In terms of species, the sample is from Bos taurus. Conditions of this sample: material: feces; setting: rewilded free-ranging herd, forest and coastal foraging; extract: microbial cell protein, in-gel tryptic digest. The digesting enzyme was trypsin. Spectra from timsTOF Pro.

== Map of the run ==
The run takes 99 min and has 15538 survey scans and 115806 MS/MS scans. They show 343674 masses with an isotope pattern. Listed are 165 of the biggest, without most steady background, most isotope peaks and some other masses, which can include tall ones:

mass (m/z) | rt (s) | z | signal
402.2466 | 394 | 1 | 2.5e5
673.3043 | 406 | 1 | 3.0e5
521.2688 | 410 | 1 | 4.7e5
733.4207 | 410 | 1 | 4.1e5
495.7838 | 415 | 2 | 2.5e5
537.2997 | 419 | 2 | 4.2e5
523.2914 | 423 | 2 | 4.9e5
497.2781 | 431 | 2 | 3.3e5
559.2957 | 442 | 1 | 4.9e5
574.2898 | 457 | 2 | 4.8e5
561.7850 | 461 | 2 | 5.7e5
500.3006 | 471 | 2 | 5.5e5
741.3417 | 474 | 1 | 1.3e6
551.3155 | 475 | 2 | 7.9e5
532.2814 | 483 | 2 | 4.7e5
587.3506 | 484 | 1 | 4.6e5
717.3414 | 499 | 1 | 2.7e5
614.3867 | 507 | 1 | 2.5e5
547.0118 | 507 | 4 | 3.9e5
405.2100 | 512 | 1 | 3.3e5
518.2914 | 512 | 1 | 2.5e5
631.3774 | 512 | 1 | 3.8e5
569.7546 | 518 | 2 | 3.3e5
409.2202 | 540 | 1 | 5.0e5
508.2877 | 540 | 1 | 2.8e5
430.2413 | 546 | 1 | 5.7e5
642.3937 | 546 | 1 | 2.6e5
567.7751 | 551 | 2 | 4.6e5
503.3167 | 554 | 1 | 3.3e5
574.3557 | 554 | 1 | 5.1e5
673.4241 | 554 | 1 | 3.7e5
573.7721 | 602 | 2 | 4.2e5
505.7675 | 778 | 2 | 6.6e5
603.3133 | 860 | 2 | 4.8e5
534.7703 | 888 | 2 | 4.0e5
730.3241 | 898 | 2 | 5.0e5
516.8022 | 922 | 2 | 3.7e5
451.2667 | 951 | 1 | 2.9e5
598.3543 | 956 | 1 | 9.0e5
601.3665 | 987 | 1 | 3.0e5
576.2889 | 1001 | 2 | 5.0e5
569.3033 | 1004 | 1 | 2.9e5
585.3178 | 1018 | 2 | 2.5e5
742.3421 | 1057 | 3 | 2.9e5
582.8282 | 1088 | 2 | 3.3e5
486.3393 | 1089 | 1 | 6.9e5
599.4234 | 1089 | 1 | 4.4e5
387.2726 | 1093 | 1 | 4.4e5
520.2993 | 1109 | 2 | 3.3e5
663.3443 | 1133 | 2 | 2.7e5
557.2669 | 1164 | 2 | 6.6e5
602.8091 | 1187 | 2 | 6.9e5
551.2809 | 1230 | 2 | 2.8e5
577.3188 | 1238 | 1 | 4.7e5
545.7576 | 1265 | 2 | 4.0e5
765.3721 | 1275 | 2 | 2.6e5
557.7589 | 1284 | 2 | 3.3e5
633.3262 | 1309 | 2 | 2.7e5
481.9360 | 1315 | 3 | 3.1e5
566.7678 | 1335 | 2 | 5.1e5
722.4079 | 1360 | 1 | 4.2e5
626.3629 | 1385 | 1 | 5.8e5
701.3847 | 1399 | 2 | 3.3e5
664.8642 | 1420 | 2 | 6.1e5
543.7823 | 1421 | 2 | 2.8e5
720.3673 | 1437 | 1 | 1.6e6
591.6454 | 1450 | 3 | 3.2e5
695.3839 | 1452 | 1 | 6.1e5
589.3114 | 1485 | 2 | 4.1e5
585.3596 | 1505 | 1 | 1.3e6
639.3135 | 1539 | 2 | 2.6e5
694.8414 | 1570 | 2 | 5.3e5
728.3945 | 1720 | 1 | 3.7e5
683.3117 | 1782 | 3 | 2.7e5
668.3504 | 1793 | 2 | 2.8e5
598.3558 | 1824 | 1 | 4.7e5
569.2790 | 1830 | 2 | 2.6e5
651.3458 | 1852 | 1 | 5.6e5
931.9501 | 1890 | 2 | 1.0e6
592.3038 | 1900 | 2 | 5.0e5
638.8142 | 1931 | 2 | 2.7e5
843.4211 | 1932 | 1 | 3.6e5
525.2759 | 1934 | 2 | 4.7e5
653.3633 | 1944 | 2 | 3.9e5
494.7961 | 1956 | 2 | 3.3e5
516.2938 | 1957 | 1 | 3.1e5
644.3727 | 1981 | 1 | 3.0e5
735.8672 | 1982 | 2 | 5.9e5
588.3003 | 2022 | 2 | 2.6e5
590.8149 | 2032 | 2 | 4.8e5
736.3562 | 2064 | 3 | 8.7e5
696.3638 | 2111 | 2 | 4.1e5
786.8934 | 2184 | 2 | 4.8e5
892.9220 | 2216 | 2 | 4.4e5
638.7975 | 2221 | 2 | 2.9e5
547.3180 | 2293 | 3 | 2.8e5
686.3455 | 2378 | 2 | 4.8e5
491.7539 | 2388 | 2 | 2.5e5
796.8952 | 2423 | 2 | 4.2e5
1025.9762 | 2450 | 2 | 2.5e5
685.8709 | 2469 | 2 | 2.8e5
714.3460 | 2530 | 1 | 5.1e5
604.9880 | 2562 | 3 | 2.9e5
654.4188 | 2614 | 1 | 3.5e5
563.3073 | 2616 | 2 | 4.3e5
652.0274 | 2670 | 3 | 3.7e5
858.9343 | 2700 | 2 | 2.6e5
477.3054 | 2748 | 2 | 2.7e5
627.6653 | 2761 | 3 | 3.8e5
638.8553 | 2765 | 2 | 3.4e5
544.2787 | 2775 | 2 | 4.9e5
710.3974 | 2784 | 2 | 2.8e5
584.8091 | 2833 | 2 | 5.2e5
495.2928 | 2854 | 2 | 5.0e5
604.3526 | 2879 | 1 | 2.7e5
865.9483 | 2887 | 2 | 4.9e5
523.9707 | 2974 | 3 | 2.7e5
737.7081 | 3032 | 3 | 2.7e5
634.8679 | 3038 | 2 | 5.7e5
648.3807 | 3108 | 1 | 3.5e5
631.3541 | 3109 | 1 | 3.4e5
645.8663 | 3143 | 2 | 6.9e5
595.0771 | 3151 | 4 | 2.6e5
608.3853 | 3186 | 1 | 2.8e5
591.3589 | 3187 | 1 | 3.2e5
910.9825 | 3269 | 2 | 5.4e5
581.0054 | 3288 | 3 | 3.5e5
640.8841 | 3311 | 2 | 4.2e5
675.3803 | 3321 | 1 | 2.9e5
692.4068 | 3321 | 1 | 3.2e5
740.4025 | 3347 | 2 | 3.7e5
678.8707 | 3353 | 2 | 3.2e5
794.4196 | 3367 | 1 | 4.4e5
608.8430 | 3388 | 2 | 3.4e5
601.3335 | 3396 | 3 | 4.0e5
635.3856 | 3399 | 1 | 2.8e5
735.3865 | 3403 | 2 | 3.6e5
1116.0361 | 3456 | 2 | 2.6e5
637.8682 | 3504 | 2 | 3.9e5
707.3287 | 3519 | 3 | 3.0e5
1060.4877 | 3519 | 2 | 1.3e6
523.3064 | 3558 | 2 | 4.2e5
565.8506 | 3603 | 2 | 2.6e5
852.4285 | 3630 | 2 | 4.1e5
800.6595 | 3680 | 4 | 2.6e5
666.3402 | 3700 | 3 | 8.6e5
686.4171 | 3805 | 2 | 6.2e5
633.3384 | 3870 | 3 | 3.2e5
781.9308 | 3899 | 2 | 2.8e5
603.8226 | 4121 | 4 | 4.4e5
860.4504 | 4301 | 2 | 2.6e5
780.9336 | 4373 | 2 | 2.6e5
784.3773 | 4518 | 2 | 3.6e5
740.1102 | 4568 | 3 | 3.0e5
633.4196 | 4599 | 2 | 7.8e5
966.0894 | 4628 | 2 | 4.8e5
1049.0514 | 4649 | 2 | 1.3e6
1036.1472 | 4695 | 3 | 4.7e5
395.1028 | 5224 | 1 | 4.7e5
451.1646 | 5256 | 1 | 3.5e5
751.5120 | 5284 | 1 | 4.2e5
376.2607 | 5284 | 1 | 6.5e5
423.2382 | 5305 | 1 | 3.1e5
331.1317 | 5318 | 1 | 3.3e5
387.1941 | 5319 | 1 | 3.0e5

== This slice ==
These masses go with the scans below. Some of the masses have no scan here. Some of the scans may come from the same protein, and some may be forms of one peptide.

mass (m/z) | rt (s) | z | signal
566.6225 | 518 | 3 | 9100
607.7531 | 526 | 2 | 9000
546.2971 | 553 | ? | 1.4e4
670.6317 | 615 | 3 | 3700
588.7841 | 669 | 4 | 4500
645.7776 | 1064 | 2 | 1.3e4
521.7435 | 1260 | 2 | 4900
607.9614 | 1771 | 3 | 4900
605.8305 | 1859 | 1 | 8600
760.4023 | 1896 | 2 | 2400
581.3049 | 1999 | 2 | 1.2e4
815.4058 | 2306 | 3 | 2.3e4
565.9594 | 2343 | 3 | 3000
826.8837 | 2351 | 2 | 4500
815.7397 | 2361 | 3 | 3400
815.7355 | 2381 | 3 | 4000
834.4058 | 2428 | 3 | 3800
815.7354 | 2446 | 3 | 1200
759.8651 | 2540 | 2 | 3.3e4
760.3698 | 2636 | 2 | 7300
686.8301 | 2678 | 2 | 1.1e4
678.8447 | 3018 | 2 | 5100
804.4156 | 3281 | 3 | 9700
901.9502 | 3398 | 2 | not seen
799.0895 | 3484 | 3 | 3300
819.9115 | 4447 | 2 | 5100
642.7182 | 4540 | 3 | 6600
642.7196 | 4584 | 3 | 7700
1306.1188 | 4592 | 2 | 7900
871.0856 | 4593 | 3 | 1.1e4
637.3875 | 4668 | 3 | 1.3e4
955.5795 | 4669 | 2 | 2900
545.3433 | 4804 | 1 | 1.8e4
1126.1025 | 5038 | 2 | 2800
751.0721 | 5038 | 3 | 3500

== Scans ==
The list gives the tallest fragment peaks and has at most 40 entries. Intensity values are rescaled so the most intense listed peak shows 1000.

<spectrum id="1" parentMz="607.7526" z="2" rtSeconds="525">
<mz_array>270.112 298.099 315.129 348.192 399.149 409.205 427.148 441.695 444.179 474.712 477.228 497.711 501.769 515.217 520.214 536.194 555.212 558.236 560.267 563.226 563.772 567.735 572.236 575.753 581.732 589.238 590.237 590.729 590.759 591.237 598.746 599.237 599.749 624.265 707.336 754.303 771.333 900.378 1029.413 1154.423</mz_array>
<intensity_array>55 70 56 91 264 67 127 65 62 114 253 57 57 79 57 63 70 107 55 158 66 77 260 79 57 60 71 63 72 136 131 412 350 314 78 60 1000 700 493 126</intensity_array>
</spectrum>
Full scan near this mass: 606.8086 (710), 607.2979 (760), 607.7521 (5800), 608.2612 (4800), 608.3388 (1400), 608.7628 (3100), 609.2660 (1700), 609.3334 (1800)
What each peak is:
m/z 348.192: y3
m/z 477.228: y4
m/z 624.265: y5
m/z 771.333: y6
m/z 900.378: y7
m/z 1029.413: y8
m/z 515.217: y8++
m/z 572.236: y9++
m/z 315.129: b3
m/z 444.179: b4
m/z 591.237: b5
m/z 560.267: y5-CH4SO
m/z 707.336: y6-CH4SO
m/z 754.303: y6-NH3
m/z 441.695: y7-H2O++
m/z 563.226: y9-H2O++
m/z 298.099: b3-NH3
m/z 427.148: b4-NH3
m/z 575.753: p-CH4SO++
m/z 598.746: p-H2O++
m/z 599.237: p-NH3++
Rank 1: ANEEFM[Oxidation]ESNK (99%)

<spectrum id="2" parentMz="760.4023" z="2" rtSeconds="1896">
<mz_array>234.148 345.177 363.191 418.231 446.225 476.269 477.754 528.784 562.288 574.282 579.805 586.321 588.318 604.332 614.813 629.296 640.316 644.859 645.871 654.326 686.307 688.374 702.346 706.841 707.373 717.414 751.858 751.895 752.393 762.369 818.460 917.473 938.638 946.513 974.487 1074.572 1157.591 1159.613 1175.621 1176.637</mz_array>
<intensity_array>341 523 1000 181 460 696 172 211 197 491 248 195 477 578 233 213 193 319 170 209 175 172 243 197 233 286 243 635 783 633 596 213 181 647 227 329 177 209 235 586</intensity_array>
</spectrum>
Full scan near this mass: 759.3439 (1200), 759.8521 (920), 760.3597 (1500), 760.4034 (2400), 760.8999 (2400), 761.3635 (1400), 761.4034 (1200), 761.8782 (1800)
What each peak is:
m/z 234.148: y2
m/z 363.191: y3
m/z 476.269: y4
m/z 604.332: y5
m/z 717.414: y6
m/z 818.460: y7
m/z 946.513: y8
m/z 1074.572: y9
m/z 1175.621: y10
m/z 588.318: y10++
m/z 644.859: y11++
m/z 688.374: y12++
m/z 345.177: b4
m/z 446.225: b5
m/z 574.282: b6
m/z 702.346: b7
m/z 586.321: y5-H2O
m/z 528.784: y9-H2O++
m/z 579.805: y10-NH3++
m/z 418.231: a5
m/z 751.895: p-NH3++
m/z 752.393: p-NH3++ 13C
Rank 1: SGSITQQTIQLESK (99%)

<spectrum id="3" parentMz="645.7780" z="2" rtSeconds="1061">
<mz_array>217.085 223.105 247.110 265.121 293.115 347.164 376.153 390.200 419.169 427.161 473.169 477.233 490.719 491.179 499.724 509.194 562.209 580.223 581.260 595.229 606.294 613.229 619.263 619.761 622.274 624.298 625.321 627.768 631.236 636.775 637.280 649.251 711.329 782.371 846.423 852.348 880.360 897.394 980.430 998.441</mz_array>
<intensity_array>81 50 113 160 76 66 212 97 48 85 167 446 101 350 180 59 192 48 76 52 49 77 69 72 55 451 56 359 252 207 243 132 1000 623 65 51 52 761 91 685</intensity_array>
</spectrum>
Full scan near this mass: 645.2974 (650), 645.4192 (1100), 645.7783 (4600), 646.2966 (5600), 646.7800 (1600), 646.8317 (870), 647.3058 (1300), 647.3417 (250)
What each peak is:
m/z 390.200: y3
m/z 477.233: y4
m/z 624.298: y5
m/z 711.329: y6
m/z 782.371: y7
m/z 897.394: y8
m/z 998.441: y9
m/z 499.724: y9++
m/z 581.260: y10++
m/z 293.115: b2
m/z 509.194: b4
m/z 580.223: b5
m/z 606.294: y5-H2O
m/z 347.164: y6-H2O++
m/z 880.360: y8-NH3
m/z 980.430: y9-H2O
m/z 490.719: y9-H2O++
m/z 376.153: b3-H2O
m/z 491.179: b4-H2O
m/z 562.209: b5-H2O
m/z 649.251: b6-H2O
m/z 265.121: a2
m/z 636.775: p-H2O++
m/z 637.280: p-H2O++ 13C
Rank 1: EYTDASFSNQ[Deamidated]K (80%); or EYTDASFSN[Deamidated]QK (20%)
Positional isomers that this scan does not fully resolve.

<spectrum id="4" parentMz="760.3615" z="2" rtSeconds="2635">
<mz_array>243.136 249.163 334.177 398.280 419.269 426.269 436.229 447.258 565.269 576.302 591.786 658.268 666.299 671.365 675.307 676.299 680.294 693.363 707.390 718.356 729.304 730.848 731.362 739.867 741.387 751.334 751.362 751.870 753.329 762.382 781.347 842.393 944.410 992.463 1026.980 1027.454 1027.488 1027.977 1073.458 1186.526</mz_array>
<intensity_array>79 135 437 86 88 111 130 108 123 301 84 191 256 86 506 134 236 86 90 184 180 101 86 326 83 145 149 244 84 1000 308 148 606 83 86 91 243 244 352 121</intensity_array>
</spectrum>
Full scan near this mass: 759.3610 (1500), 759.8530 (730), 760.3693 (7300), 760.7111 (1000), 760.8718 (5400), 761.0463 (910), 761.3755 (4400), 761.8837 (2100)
What each peak is:
m/z 436.229: y3
m/z 565.269: y4
m/z 680.294: y5
m/z 781.347: y6
m/z 944.410: y7
m/z 1073.458: y8
m/z 1186.526: y9
m/z 675.307: y10++
m/z 334.177: b3
m/z 447.258: b4
m/z 576.302: b5
m/z 666.299: y10-H2O++
m/z 751.362: p-H2O++
m/z 751.870: p-H2O++ 13C
Rank 1: AVYLQ[Deamidated]YTDENFR (99%)

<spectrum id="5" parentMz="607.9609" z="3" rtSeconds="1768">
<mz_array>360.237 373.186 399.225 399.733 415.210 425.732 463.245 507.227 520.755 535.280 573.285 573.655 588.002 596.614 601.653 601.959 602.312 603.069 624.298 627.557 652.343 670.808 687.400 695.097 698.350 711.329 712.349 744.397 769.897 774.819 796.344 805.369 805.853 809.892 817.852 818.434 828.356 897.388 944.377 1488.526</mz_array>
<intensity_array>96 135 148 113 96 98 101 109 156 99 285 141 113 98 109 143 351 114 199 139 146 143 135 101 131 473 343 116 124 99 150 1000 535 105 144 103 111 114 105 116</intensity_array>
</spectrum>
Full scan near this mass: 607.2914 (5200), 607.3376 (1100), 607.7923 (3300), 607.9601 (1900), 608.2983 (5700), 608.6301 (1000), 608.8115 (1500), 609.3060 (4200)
What each peak is:
m/z 624.298: y5
m/z 711.329: y6
m/z 897.388: y8
m/z 805.369: y13++
m/z 463.245: b7++
m/z 520.755: b8++
m/z 796.344: y13-H2O++
m/z 601.959: p-H2O+++
Rank 1: LVYREYTDASFSNQ[Deamidated]K (50%); or LVYREYTDASFSN[Deamidated]QK (20%)
Positional isomers that this scan does not fully resolve.

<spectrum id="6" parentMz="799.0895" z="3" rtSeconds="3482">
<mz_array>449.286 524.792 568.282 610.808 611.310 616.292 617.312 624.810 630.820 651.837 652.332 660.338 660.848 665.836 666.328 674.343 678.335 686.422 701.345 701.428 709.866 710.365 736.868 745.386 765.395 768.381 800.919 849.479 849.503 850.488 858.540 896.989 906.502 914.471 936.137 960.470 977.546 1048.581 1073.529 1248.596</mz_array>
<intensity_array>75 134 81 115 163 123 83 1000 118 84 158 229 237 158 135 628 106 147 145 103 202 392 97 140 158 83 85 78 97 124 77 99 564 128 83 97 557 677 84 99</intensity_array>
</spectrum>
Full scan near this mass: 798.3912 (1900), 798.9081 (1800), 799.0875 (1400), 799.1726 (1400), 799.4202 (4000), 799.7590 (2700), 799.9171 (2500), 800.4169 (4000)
What each peak is:
m/z 686.422: y6
m/z 849.479: y7
m/z 906.502: y8
m/z 977.546: y9
m/z 1048.581: y10
m/z 524.792: y10++
m/z 449.286: b4
m/z 1248.596: b11
m/z 624.810: b11++
m/z 674.343: b12++
m/z 709.866: b13++
m/z 745.386: b14++
m/z 616.292: b11-NH3++
m/z 665.836: b12-NH3++
m/z 701.345: b13-NH3++
m/z 736.868: b14-NH3++
m/z 960.470: b18-H2O++
Rank 1: IVVHPSWNSNNVAAGYDIAVLR (90%)

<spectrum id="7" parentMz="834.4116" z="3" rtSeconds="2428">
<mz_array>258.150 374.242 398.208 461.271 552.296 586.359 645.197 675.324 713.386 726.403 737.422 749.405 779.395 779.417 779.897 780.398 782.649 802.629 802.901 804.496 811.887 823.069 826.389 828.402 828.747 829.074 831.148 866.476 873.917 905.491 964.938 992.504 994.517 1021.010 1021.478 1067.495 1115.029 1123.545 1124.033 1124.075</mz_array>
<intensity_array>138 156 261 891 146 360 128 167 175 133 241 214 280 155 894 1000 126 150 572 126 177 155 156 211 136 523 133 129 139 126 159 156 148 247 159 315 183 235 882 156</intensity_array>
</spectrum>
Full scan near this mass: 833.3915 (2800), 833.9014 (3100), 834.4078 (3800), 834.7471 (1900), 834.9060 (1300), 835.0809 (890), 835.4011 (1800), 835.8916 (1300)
What each peak is:
m/z 374.242: y3
m/z 461.271: y4
m/z 737.422: y6
m/z 994.517: y8
m/z 1123.545: y20++
m/z 905.491: b8
m/z 992.504: b9
m/z 675.324: b12++
m/z 258.150: y2-NH3
m/z 1115.029: y20-NH3++
m/z 873.917: b16-H2O++
m/z 828.402: p-H2O+++
m/z 828.747: p-NH3+++
Rank 1: [Carbamidomethyl]-VVLGDHNLSQNDGTEQYISVQK (30%)

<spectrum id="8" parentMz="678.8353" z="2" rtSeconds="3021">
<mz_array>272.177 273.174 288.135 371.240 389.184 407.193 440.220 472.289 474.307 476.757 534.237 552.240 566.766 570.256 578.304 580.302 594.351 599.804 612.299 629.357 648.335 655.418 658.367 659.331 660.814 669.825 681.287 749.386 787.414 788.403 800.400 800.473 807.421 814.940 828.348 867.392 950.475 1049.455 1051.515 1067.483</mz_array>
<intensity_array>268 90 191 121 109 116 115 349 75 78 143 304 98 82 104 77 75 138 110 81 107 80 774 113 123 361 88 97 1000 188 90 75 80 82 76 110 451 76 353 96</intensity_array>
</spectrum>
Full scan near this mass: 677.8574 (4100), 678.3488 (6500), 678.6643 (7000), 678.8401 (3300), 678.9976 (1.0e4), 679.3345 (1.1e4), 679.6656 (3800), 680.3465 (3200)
What each peak is:
m/z 272.177: y2
m/z 371.240: y3
m/z 472.289: y4
m/z 658.367: y5
m/z 787.414: y6
m/z 950.475: y7
m/z 1051.515: y8
m/z 599.804: y9++
m/z 407.193: b4
m/z 570.256: b5
m/z 288.135: b3-H2O
m/z 389.184: b4-H2O
m/z 552.240: b5-H2O
m/z 681.287: b6-H2O
m/z 1067.483: b9-H2O
m/z 669.825: p-H2O++
Rank 1: GTFTYEWTVPR (99%)

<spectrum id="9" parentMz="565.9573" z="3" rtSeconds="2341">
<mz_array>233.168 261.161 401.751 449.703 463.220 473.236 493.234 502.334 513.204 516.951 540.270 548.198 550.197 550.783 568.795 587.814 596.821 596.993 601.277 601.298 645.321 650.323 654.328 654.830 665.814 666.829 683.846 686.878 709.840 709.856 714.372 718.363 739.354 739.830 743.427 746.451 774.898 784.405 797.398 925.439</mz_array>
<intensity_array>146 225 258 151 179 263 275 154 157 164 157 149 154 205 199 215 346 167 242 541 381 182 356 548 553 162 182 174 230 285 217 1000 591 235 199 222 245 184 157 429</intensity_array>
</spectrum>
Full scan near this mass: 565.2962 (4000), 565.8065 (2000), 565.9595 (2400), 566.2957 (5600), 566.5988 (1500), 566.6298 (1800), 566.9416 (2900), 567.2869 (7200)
What each peak is:
m/z 502.334: y4
m/z 596.821: y10++
m/z 654.328: y11++
m/z 774.898: y13++
m/z 261.161: b2
m/z 718.363: b6
m/z 587.814: y10-H2O++
m/z 645.321: y11-H2O++
m/z 709.840: b12-NH3++
m/z 233.168: a2
m/z 654.830: y11++ 13C
Rank 1: FLQDTIEEM[Oxidation]ALKNK (90%)

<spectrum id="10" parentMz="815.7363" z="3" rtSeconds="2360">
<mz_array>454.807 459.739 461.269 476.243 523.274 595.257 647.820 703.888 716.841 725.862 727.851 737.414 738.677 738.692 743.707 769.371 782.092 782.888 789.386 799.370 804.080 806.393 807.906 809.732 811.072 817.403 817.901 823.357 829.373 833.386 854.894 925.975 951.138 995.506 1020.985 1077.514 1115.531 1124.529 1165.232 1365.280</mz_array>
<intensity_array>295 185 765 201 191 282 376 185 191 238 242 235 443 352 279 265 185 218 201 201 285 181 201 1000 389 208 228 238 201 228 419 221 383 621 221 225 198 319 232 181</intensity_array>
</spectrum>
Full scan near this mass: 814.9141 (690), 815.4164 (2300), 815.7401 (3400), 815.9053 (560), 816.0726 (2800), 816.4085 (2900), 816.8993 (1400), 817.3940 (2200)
What each peak is: none made
Rank 1: no peptide assigned

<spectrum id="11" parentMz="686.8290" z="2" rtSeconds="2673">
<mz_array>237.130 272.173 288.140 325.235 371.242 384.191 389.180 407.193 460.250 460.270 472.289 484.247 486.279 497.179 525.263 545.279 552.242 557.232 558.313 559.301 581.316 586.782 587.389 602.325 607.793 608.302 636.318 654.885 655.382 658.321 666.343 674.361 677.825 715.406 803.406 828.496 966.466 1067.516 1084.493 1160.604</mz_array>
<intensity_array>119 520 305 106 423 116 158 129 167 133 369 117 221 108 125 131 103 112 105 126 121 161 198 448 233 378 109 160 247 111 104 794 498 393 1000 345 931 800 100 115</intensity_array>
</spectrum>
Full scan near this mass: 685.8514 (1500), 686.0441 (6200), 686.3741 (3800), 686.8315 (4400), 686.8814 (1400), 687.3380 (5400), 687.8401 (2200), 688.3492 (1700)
Compared with scan 8, the neutral mass is about 15.99 Da heavier. Shared peaks include scan 8's b4, y2, y3 and y4. Moved by the same mass, divided by the ion's charge: scan 8's y5 to 674.361, y6 to 803.406, y7 to 966.466, y8 to 1067.516, y9++ to 607.793.
What each peak is:
m/z 272.173: y2
m/z 371.242: y3
m/z 472.289: y4
m/z 674.361: y5
m/z 803.406: y6
m/z 966.466: y7
m/z 1067.516: y8
m/z 607.793: y9++
m/z 658.321: y10++
m/z 407.193: b4
m/z 525.263: y8-H2O++
m/z 389.180: b4-H2O
m/z 552.242: b5-H2O
m/z 677.825: p-H2O++
Rank 1: GTFTYEW[Oxidation]TVPR (90%)

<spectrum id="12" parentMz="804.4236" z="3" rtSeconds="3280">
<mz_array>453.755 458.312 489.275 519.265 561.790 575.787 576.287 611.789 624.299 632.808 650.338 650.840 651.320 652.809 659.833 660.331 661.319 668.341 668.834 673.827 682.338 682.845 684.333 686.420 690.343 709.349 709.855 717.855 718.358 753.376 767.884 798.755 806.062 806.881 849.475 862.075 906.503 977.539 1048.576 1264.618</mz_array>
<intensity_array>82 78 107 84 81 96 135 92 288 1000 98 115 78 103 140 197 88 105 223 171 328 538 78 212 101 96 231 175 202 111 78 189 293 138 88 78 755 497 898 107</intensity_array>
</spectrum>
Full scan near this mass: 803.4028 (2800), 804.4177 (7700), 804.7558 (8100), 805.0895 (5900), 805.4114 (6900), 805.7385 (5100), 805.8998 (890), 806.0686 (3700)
What each peak is:
m/z 458.312: y4
m/z 686.420: y6
m/z 849.475: y7
m/z 906.503: y8
m/z 453.755: y8++
m/z 977.539: y9
m/z 489.275: y9++
m/z 1048.576: y10
m/z 575.787: b10++
m/z 1264.618: b11
m/z 632.808: b11++
m/z 682.338: b12++
m/z 717.855: b13++
m/z 753.376: b14++
m/z 624.299: b11-NH3++
m/z 673.827: b12-NH3++
m/z 709.349: b13-NH3++
m/z 798.755: p-NH3+++
m/z 576.287: b10++ 13C
m/z 682.845: b12++ 13C
m/z 718.358: b13++ 13C
Rank 1: IVVHPSW[Oxidation]NSNNVAAGYDIAVLR (30%)

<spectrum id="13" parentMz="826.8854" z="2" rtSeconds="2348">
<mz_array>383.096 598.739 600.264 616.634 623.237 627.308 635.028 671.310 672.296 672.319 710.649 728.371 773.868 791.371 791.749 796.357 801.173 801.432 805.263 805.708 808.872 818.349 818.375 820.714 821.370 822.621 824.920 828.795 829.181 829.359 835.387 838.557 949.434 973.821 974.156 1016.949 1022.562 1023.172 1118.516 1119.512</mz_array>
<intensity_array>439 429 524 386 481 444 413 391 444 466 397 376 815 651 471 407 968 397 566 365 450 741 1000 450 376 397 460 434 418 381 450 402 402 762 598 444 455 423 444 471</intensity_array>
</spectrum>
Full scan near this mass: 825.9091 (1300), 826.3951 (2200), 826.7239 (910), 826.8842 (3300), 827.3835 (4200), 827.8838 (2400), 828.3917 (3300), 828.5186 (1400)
What each peak is: none made
Rank 1: unassigned

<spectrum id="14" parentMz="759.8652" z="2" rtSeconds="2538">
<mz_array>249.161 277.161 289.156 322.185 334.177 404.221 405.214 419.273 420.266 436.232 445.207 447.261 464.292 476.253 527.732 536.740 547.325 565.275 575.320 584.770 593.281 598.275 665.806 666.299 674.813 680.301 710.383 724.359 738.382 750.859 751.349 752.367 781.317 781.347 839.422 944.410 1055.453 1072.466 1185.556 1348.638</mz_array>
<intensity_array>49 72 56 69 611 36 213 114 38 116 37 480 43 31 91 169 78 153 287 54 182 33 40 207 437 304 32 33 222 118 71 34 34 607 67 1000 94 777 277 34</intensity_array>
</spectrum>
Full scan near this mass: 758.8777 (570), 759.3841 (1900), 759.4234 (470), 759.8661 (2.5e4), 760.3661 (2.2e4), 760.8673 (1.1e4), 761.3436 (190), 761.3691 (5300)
Relative to scan 4, this peptide measures about 0.99 Da lighter. Recurring here: scan 4's b3, b4, y3, y4, y5, y6 and y7. Shifted by that mass, divided by the ion's charge: that scan's b5 to 575.320, y8 to 1072.466, y9 to 1185.556, y10++ to 674.813.
What each peak is:
m/z 322.185: y2
m/z 436.232: y3
m/z 565.275: y4
m/z 680.301: y5
m/z 781.347: y6
m/z 944.410: y7
m/z 1072.466: y8
m/z 536.740: y8++
m/z 1185.556: y9
m/z 593.281: y9++
m/z 674.813: y10++
m/z 334.177: b3
m/z 447.261: b4
m/z 575.320: b5
m/z 738.382: b6
m/z 839.422: b7
m/z 1055.453: y8-NH3
m/z 527.732: y8-H2O++
m/z 584.770: y9-NH3++
m/z 665.806: y10-H2O++
m/z 666.299: y10-NH3++
m/z 547.325: a5
m/z 710.383: a6
m/z 750.859: p-H2O++
m/z 751.349: p-NH3++
m/z 405.214: int YLQ
Rank 1: AVYLQYTDENFR (99%)

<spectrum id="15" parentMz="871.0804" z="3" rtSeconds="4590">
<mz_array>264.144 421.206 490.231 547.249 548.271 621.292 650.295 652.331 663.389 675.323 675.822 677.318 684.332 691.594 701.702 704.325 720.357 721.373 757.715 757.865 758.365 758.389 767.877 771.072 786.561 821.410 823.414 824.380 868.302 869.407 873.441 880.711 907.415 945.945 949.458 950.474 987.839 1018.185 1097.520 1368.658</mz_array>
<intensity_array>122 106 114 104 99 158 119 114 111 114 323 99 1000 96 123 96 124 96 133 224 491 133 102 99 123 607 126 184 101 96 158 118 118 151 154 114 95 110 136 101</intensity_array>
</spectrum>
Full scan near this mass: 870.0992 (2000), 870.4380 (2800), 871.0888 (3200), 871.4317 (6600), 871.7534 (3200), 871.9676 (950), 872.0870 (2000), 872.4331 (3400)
What each peak is:
m/z 621.292: y5
m/z 720.357: y6
m/z 821.410: y7
m/z 949.458: y8
m/z 684.332: y12++
m/z 757.865: y13++
m/z 421.206: b4
m/z 869.407: b8
m/z 1097.520: b10
m/z 652.331: y12-CH4SO++
m/z 675.323: y12-H2O++
m/z 675.822: y12-NH3++
m/z 490.231: b5-H2O
m/z 704.325: b7-H2O
m/z 547.249: int PGTYQ
Rank 1: GVYTSDVFDLFPGTYQTVEM[Oxidation]TPK (90%)

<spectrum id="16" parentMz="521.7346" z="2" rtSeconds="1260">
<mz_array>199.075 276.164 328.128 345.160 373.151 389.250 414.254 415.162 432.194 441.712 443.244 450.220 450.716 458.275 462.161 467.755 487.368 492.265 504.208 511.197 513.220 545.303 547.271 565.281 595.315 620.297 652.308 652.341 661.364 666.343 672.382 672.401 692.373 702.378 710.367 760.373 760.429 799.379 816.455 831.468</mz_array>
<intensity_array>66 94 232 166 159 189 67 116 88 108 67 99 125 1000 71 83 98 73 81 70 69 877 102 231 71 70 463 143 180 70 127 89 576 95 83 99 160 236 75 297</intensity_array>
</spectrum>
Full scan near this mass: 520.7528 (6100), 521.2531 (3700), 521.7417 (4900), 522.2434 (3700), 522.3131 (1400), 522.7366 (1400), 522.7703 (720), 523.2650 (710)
What each peak is: none made
Rank 1: no confident match

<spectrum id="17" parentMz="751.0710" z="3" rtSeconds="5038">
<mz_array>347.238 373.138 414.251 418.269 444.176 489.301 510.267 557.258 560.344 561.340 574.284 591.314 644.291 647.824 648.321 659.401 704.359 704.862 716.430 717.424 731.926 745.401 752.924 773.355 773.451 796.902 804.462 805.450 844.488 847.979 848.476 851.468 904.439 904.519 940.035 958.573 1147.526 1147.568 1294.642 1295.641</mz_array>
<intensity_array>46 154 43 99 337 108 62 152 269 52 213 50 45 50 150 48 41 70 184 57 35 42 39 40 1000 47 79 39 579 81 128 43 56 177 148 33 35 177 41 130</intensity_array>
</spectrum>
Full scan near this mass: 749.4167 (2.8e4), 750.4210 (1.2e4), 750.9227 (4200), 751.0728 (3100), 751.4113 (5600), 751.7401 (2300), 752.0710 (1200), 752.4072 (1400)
What each peak is:
m/z 418.269: y4
m/z 489.301: y5
m/z 560.344: y6
m/z 659.401: y7
m/z 716.430: y8
m/z 773.451: y9
m/z 844.488: y10
m/z 804.462: y16++
m/z 847.979: y17++
m/z 904.519: y18++
m/z 940.035: y19++
m/z 373.138: b3
m/z 444.176: b4
m/z 557.258: b5
m/z 644.291: b6
m/z 904.439: b8
m/z 1147.568: b10
m/z 574.284: b10++
m/z 1294.642: b11
m/z 647.824: b11++
m/z 704.359: b12++
m/z 796.902: b15++
m/z 773.355: b7-H2O
m/z 745.401: p-NH3+++
m/z 848.476: y17++ 13C
Rank 1: [Acetyl]-SDQALSFLKDFLAGGVAAAISK (99%)

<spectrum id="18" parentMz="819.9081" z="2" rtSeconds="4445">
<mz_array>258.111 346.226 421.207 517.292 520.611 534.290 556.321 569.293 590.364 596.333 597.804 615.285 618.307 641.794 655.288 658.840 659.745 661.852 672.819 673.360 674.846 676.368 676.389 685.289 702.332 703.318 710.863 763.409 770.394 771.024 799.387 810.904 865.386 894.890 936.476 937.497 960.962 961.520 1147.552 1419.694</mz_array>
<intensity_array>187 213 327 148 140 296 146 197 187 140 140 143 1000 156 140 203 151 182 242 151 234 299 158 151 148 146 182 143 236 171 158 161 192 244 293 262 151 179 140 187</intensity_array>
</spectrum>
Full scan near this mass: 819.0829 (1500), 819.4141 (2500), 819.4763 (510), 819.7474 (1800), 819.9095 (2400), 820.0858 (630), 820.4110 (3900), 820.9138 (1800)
What each peak is:
m/z 421.207: b4
m/z 534.290: b5
m/z 936.476: b8
m/z 799.387: y8-NH3
m/z 1147.552: b10-NH3
m/z 810.904: p-H2O++
Rank 1: VSAYISW[Oxidation]INNAIASN (40%)

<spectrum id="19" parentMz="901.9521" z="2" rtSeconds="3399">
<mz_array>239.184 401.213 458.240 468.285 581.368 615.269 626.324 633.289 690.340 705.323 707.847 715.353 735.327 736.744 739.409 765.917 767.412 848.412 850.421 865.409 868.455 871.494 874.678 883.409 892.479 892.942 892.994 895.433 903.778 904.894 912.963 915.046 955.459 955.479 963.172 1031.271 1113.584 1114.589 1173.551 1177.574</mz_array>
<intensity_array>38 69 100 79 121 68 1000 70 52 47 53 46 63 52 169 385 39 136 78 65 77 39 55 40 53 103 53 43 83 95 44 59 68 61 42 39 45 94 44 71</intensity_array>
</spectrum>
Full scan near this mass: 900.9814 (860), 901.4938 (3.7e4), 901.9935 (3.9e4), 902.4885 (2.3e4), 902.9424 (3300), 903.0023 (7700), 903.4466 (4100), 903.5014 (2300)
What each peak is:
m/z 401.213: y3
m/z 458.240: y4
m/z 626.324: y6
m/z 739.409: y7
m/z 868.455: y8
m/z 955.479: y9
m/z 735.327: b7
m/z 848.412: b8
m/z 1177.574: b11
m/z 892.942: p-H2O++
Rank 1: GFLNSSELSELPAGPER (90%)

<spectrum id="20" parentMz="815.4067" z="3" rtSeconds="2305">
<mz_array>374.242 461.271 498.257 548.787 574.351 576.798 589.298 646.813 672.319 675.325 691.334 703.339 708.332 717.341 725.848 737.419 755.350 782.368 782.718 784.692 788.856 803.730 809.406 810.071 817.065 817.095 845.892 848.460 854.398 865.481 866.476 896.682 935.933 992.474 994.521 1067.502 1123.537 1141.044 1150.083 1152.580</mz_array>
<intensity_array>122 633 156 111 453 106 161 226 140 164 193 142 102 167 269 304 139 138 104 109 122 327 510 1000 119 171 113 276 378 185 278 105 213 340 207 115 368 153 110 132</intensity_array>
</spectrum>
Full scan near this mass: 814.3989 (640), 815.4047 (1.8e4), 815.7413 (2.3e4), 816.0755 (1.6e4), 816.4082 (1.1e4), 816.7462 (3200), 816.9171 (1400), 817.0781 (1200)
What each peak is:
m/z 374.242: y3
m/z 461.271: y4
m/z 574.351: y5
m/z 737.419: y6
m/z 865.481: y7
m/z 994.521: y8
m/z 1152.580: y10
m/z 576.798: y10++
m/z 691.334: y12++
m/z 755.350: y13++
m/z 1123.537: y20++
m/z 848.460: b8
m/z 589.298: b11++
m/z 646.813: b12++
m/z 675.325: b13++
m/z 725.848: b14++
m/z 854.398: b16++
m/z 935.933: b17++
m/z 992.474: b18++
m/z 717.341: b14-NH3++
m/z 845.892: b16-NH3++
m/z 1141.044: b21-NH3++
m/z 809.406: p-H2O+++
Rank 1: VVLGDHNLSQNDGTEQYISVQK (99%)

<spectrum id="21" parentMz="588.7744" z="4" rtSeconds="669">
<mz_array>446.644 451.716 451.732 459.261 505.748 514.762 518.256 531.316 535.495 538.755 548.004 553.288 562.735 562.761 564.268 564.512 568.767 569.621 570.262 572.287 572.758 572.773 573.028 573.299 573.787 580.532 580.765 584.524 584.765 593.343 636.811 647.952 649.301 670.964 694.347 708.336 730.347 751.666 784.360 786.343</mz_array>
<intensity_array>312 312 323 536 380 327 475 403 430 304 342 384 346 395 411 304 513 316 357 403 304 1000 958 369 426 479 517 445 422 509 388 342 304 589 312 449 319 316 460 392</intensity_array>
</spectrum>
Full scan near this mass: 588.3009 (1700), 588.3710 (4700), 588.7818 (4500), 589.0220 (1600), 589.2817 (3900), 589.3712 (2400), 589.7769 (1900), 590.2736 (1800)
What each peak is:
m/z 459.261: y4
m/z 572.287: y10++
m/z 636.811: y11++
m/z 751.666: y19+++
m/z 572.773: p-CH4SO++++
m/z 584.524: p-NH3++++
m/z 573.028: p-CH4SO++++ 13C
Rank 1: VDKANEEFM[Oxidation]ESNKM[Oxidation]HAINGR (60%)

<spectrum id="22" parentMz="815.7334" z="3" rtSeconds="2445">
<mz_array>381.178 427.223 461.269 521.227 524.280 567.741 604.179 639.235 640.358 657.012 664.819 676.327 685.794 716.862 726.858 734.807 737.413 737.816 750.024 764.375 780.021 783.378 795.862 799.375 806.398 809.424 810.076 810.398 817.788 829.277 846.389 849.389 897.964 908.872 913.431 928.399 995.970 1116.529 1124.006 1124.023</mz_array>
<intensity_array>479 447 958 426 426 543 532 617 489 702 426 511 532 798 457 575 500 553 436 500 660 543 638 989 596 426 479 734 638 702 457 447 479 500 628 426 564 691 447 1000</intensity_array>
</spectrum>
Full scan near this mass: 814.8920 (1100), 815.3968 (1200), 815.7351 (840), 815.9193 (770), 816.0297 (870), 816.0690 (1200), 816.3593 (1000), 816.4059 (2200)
What each peak is:
m/z 461.269: y4
m/z 737.413: y6
m/z 799.375: y14++
m/z 1124.023: y20++
m/z 846.389: b16-NH3++
Rank 1: VVLGDHNLSQNDGTEQ[Deamidated]YISVQK (10%); or VVLGDHNLSQ[Deamidated]NDGTEQYISVQK (10%); or VVLGDHNLSQN[Deamidated]DGTEQYISVQK (10%)
Positional isomers that this scan does not fully resolve.

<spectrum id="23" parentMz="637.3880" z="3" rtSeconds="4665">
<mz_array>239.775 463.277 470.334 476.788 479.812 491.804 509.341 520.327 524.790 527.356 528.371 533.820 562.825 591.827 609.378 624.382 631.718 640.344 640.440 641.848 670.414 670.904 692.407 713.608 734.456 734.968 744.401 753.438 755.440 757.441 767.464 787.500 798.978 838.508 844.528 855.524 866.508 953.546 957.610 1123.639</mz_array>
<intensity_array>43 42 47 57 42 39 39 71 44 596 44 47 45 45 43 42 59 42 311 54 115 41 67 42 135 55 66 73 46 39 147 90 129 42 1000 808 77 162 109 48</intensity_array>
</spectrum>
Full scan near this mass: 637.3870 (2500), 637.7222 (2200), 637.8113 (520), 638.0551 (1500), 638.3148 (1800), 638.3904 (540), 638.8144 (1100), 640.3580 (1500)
What each peak is:
m/z 470.334: y4
m/z 527.356: y5
m/z 640.440: y6
m/z 787.500: y7
m/z 844.528: y8
m/z 957.610: y9
m/z 670.414: y12++
m/z 734.456: y13++
m/z 798.978: y14++
m/z 855.524: y15++
m/z 767.464: b7
m/z 953.546: b8
m/z 533.820: b9++
m/z 1123.639: b10
m/z 692.407: b12++
m/z 631.718: p-NH3+++
Rank 1: TVIEKPVWLGFLGPIIK (99%)

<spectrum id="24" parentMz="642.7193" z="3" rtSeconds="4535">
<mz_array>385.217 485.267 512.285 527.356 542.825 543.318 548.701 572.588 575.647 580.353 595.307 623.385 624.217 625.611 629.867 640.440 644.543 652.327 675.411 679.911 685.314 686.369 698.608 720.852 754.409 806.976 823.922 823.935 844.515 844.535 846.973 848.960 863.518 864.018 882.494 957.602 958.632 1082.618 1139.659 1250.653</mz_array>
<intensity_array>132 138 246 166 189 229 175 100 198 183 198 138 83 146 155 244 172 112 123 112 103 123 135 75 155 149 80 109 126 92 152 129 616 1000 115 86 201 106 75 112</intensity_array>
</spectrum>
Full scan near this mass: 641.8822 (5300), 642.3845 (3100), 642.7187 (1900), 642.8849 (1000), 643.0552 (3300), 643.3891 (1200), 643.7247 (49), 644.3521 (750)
Compared with scan 23, this peptide measures about 15.99 Da heavier. Recurring here: scan 23's y5, y6, y8 and y9. Shifted by that mass, divided by the ion's charge: scan 23's y14++ to 806.976, y15++ to 863.518.
What each peak is:
m/z 527.356: y5
m/z 640.440: y6
m/z 844.535: y8
m/z 957.602: y9
m/z 580.353: y10++
m/z 806.976: y14++
m/z 863.518: y15++
m/z 485.267: b8++
m/z 1082.618: b9
m/z 1139.659: b10
m/z 512.285: int PVW[Oxidation]L
m/z 864.018: y15++ 13C
Rank 1: TVIEKPVW[Oxidation]LGFLGPIIK (80%)

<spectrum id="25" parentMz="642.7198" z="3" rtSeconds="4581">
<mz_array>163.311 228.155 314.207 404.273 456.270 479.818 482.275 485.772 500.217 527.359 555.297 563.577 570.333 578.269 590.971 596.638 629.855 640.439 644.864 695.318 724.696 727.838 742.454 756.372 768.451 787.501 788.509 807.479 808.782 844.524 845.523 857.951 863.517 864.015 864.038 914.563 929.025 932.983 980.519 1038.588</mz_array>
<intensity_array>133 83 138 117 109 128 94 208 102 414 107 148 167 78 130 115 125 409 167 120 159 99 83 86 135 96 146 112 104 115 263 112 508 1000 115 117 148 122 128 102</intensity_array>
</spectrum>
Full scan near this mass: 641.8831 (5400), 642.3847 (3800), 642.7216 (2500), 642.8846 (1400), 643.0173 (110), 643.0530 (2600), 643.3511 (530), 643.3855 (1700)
What each peak is:
m/z 527.359: y5
m/z 640.439: y6
m/z 787.501: y7
m/z 844.524: y8
m/z 742.454: y13++
m/z 863.517: y15++
m/z 314.207: b3
m/z 570.333: b10++
m/z 864.015: y15++ 13C
Rank 1: TVIEKPVW[Oxidation]LGFLGPIIK (35%)

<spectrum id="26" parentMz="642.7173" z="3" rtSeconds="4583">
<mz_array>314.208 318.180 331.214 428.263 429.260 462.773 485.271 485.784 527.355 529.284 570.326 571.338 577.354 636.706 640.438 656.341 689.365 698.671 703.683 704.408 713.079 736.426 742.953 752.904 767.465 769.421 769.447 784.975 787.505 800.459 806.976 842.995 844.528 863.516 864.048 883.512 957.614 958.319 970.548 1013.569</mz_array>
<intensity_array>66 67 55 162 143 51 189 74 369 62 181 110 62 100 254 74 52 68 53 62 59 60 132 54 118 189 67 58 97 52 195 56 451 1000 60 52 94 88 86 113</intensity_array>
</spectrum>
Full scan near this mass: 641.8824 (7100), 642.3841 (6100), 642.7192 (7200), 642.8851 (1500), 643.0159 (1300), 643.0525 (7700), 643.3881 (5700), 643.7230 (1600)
Compared with scan 23, this peptide measures about 15.99 Da heavier. Recurring here: that scan's b7, y5, y6, y7, y8 and y9. Shifted by that mass, divided by the ion's charge: that scan's y14++ to 806.976, y15++ to 863.516.
What each peak is:
m/z 527.355: y5
m/z 640.438: y6
m/z 787.505: y7
m/z 844.528: y8
m/z 957.614: y9
m/z 806.976: y14++
m/z 863.516: y15++
m/z 314.208: b3
m/z 767.465: b7
m/z 485.271: b8++
m/z 570.326: b10++
m/z 318.180: int LGF
Rank 1: TVIEKPVW[Oxidation]LGFLGPIIK (75%)

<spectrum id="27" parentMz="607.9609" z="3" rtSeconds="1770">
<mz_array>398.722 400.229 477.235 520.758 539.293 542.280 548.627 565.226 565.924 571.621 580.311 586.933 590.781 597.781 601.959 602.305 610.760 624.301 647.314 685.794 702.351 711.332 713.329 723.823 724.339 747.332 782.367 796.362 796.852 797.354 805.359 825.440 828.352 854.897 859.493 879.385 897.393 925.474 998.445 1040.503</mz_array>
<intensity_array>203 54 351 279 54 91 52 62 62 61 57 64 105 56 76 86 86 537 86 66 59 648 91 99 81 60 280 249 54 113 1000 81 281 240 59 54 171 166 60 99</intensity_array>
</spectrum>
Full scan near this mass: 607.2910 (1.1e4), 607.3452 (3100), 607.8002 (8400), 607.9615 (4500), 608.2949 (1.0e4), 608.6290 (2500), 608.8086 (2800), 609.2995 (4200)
What each peak is:
m/z 477.235: y4
m/z 624.301: y5
m/z 711.332: y6
m/z 782.367: y7
m/z 897.393: y8
m/z 998.445: y9
m/z 723.823: y12++
m/z 805.359: y13++
m/z 854.897: y14++
m/z 925.474: b7
m/z 1040.503: b8
m/z 520.758: b8++
m/z 879.385: y8-H2O
m/z 796.362: y13-H2O++
m/z 796.852: y13-NH3++
m/z 590.781: b10-H2O++
m/z 601.959: p-H2O+++
Rank 1: LVYREYTDASFSNQ[Deamidated]K (75%); or LVYREYTDASFSN[Deamidated]QK (20%)
Positional isomers that this scan does not fully resolve.

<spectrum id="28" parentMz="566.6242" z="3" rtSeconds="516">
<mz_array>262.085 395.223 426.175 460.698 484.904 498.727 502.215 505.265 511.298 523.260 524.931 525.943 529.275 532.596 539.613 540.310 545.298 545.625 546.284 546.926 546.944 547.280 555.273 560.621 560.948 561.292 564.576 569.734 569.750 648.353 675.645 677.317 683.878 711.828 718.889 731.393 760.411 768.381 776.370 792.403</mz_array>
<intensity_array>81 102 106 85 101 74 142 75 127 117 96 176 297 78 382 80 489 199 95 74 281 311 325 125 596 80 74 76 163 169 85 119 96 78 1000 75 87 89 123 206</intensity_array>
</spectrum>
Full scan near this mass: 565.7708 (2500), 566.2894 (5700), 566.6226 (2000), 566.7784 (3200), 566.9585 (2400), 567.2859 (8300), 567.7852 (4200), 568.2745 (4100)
What each peak is:
m/z 511.298: y5
m/z 648.353: y6
m/z 718.889: y13++
m/z 792.403: y14++
m/z 262.085: b2
m/z 776.370: b14++
m/z 546.284: y10-NH3++
m/z 760.411: y14-CH4SO++
m/z 460.698: b8-NH3++
m/z 560.621: p-H2O+++
m/z 560.948: p-NH3+++
Rank 1: NM[Oxidation]ATRPYSIHAHGVK (90%)

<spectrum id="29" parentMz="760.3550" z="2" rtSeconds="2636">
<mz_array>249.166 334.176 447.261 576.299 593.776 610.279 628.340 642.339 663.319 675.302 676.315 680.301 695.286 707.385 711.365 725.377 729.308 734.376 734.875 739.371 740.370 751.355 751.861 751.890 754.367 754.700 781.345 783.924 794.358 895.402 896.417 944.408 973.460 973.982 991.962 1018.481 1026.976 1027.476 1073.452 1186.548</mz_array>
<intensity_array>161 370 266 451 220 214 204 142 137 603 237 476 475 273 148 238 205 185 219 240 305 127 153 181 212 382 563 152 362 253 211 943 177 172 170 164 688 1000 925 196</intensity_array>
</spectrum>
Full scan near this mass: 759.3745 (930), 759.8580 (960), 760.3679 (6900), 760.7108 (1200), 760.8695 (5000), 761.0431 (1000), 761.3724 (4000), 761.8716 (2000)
Same precursor as scan 4 and at about the same time. Shared peaks include that scan's b4, b5, y5, y6, y7, y8, y9 and y10++.
What each peak is:
m/z 680.301: y5
m/z 781.345: y6
m/z 944.408: y7
m/z 1073.452: y8
m/z 1186.548: y9
m/z 593.776: y9++
m/z 675.302: y10++
m/z 334.176: b3
m/z 447.261: b4
m/z 576.299: b5
m/z 739.371: b6
m/z 751.355: p-H2O++
m/z 751.861: p-H2O++ 13C
Rank 1: AVYLQ[Deamidated]YTDENFR (99%)

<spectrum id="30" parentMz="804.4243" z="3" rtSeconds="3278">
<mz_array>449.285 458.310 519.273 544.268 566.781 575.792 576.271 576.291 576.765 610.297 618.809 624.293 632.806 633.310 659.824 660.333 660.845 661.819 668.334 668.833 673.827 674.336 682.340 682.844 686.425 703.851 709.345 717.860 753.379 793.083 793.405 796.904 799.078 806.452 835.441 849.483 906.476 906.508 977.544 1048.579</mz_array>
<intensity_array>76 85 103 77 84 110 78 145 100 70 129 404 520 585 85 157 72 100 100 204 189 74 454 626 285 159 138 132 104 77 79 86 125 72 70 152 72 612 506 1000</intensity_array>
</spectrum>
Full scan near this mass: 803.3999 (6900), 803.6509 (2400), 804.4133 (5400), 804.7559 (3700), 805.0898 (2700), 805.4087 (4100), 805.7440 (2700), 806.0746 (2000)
What each peak is:
m/z 458.310: y4
m/z 686.425: y6
m/z 849.483: y7
m/z 906.508: y8
m/z 977.544: y9
m/z 1048.579: y10
m/z 449.285: b4
m/z 835.441: b7
m/z 575.792: b10++
m/z 632.806: b11++
m/z 682.340: b12++
m/z 717.860: b13++
m/z 753.379: b14++
m/z 566.781: b10-H2O++
m/z 624.293: b11-NH3++
m/z 673.827: b12-NH3++
m/z 709.345: b13-NH3++
m/z 576.291: b10++ 13C
m/z 633.310: b11++ 13C
m/z 682.844: b12++ 13C
Rank 1: IVVHPSW[Oxidation]NSNNVAAGYDIAVLR (35%)

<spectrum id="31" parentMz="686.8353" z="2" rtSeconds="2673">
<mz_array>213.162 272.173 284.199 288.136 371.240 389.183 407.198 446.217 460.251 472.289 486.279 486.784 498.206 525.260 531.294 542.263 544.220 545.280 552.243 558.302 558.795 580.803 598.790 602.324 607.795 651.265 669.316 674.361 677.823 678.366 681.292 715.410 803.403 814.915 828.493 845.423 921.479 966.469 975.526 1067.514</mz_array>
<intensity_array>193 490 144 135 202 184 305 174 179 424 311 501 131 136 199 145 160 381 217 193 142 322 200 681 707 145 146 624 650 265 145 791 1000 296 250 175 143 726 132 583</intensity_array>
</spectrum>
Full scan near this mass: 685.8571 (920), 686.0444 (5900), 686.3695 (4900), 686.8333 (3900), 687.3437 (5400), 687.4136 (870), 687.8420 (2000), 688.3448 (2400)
The same precursor as scan 11 and at about the same time. Shared peaks include that scan's y2, y3, y4, y5, y6, y7, y8 and y9++.
What each peak is:
m/z 272.173: y2
m/z 371.240: y3
m/z 472.289: y4
m/z 674.361: y5
m/z 803.403: y6
m/z 966.469: y7
m/z 1067.514: y8
m/z 607.795: y9++
m/z 407.198: b4
m/z 525.260: y8-H2O++
m/z 598.790: y9-H2O++
m/z 288.136: b3-H2O
m/z 389.183: b4-H2O
m/z 552.243: b5-H2O
m/z 681.292: b6-H2O
m/z 677.823: p-H2O++
Rank 1: GTFTYEW[Oxidation]TVPR (90%)

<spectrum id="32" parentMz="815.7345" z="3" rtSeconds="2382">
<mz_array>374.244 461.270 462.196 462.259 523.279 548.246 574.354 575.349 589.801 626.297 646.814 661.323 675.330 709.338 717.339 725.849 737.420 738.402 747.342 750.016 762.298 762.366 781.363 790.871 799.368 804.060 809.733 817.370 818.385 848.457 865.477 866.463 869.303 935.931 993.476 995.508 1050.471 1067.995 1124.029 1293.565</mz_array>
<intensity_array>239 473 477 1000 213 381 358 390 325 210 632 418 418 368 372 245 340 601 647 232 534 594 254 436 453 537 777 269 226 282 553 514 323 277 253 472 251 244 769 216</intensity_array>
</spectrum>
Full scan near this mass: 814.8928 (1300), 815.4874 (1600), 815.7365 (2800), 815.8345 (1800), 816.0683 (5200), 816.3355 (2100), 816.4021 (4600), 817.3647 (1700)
Compared with scan 20, this peptide measures about 0.98 Da heavier. Recurring here: scan 20's b8, b12++, b13++, b14++, y3, y4, y5 and y6. Shifted by that mass, divided by the ion's charge: that scan's y7 to 866.463, y8 to 995.508, y20++ to 1124.029.
What each peak is:
m/z 374.244: y3
m/z 461.270: y4
m/z 574.354: y5
m/z 737.420: y6
m/z 866.463: y7
m/z 995.508: y8
m/z 799.368: y14++
m/z 1124.029: y20++
m/z 848.457: b8
m/z 646.814: b12++
m/z 675.330: b13++
m/z 725.849: b14++
m/z 626.297: y11-NH3++
m/z 747.342: y13-NH3++
m/z 523.279: b10-H2O++
m/z 717.339: b14-NH3++
m/z 781.363: b15-H2O++
m/z 809.733: p-H2O+++
Rank 1: VVLGDHNLSQNDGTEQ[Deamidated]YISVQK (55%); or VVLGDHNLSQNDGTEQYISVQ[Deamidated]K (25%)
Positional isomers that this scan does not fully resolve.

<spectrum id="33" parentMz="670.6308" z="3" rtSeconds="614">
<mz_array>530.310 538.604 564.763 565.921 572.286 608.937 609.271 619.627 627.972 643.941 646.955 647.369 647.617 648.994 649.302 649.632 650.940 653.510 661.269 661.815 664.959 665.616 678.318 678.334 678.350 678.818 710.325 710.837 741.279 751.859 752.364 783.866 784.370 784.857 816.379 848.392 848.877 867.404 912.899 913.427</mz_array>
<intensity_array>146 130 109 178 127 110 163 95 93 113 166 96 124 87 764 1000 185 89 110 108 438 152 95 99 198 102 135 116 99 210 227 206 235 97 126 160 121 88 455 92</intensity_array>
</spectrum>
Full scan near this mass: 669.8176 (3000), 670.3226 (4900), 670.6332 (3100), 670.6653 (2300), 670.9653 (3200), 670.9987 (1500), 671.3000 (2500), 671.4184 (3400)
What each peak is:
m/z 530.310: y5
m/z 572.286: y10++
m/z 710.325: y12++
m/z 783.866: y13++
m/z 848.392: y14++
m/z 912.899: y15++
m/z 608.937: y15+++
m/z 646.955: y16+++
m/z 678.334: y12-CH4SO++
m/z 751.859: y13-CH4SO++
m/z 816.379: y14-CH4SO++
m/z 649.302: p-CH4SO+++
m/z 664.959: p-NH3+++
m/z 609.271: y15+++ 13C
m/z 649.632: p-CH4SO+++ 13C
m/z 752.364: y13-CH4SO++ 13C
m/z 784.370: y13++ 13C
Rank 1: ANEEFM[Oxidation]ESNKM[Oxidation]HAINGR (90%)

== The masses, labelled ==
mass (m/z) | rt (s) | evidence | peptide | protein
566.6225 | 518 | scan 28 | NM[Oxidation]ATRPYSIHAHGVK | ferroxidase (A0A3Q1NJB1)
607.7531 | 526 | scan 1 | ANEEFM[Oxidation]ESNK | ferroxidase (A0A3Q1NJB1)
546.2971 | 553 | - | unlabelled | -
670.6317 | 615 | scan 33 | ANEEFM[Oxidation]ESNKM[Oxidation]HAINGR | ferroxidase (A0A3Q1NJB1)
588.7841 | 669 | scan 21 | VDKANEEFM[Oxidation]ESNKM[Oxidation]HAINGR (uncertain) | ferroxidase (A0A3Q1NJB1), if the peptide is right
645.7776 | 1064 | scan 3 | EYTDASFSNQ[Deamidated]K (site uncertain) | ferroxidase (A0A3Q1NJB1)
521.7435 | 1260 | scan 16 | unlabelled | -
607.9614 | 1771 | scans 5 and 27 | LVYREYTDASFSNQ[Deamidated]K (site uncertain) | ferroxidase (A0A3Q1NJB1)
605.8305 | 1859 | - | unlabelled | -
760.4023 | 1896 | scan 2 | SGSITQQTIQLESK | Calcium-activated chloride channel regulator 1 (P54281)
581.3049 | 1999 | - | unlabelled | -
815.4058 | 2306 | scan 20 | VVLGDHNLSQNDGTEQYISVQK | CELA1
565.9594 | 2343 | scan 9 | FLQDTIEEM[Oxidation]ALKNK | LETM1
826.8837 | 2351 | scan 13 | unlabelled | -
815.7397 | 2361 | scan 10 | unlabelled | -
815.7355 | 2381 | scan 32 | VVLGDHNLSQNDGTEQ[Deamidated]YISVQK (site uncertain) | CELA1
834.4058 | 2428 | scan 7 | [Carbamidomethyl]-VVLGDHNLSQNDGTEQYISVQK (only a guess) | CELA1, if the peptide is right
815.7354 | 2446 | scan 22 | VVLGDHNLSQNDGTEQ[Deamidated]YISVQK (only a guess) | CELA1, if the peptide is right
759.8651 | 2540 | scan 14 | AVYLQYTDENFR | ferroxidase (A0A3Q1NJB1)
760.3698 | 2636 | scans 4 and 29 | AVYLQ[Deamidated]YTDENFR | ferroxidase (A0A3Q1NJB1)
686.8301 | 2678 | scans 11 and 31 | GTFTYEW[Oxidation]TVPR | ferroxidase (A0A3Q1NJB1)
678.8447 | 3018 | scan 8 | GTFTYEWTVPR | ferroxidase (A0A3Q1NJB1)
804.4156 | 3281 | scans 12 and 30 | IVVHPSW[Oxidation]NSNNVAAGYDIAVLR (only a guess) | CELA1, if the peptide is right
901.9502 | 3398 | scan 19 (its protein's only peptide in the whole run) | GFLNSSELSELPAGPER | TSFM (rests on one peptide)
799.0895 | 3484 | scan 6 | IVVHPSWNSNNVAAGYDIAVLR | CELA1
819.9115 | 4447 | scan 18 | VSAYISW[Oxidation]INNAIASN (only a guess) | CELA1, if the peptide is right
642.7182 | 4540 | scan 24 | TVIEKPVW[Oxidation]LGFLGPIIK (uncertain) | ferroxidase (A0A3Q1NJB1), if the peptide is right
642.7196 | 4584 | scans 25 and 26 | TVIEKPVW[Oxidation]LGFLGPIIK (uncertain) | ferroxidase (A0A3Q1NJB1), if the peptide is right
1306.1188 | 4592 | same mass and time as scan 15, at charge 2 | GVYTSDVFDLFPGTYQTVEM[Oxidation]TPK | ferroxidase (A0A3Q1NJB1)
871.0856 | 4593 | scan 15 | GVYTSDVFDLFPGTYQTVEM[Oxidation]TPK | ferroxidase (A0A3Q1NJB1)
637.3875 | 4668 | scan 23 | TVIEKPVWLGFLGPIIK | ferroxidase (A0A3Q1NJB1)
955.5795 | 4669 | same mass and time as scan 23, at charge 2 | TVIEKPVWLGFLGPIIK | ferroxidase (A0A3Q1NJB1)
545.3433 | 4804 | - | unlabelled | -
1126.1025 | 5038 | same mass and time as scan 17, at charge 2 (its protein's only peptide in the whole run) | [Acetyl]-SDQALSFLKDFLAGGVAAAISK | SLC25A4 (rests on one peptide)
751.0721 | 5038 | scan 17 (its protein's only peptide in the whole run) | [Acetyl]-SDQALSFLKDFLAGGVAAAISK | SLC25A4 (rests on one peptide)

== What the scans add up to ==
- Scans 1, 3, 4, 8, 11, 14, 15, 23, 27, 28, 29, 31 and 33: 9 peptides of ferroxidase (CP, A0A3Q1NJB1). These scans cover residues 70-98, 422-436, 508-518, 821-835, 943-959 and 1004-1026 of its 1060 residues. Scans 5, 21, 24, 25 and 26 may belong here too.
- Scans 6, 20 and 32: 2 peptides of Chymotrypsin-like elastase family member 1 (CELA1, Q28153). These scans cover residues 81-124 of its 266 residues. Scans 7, 12, 18, 22 and 30 may belong here too.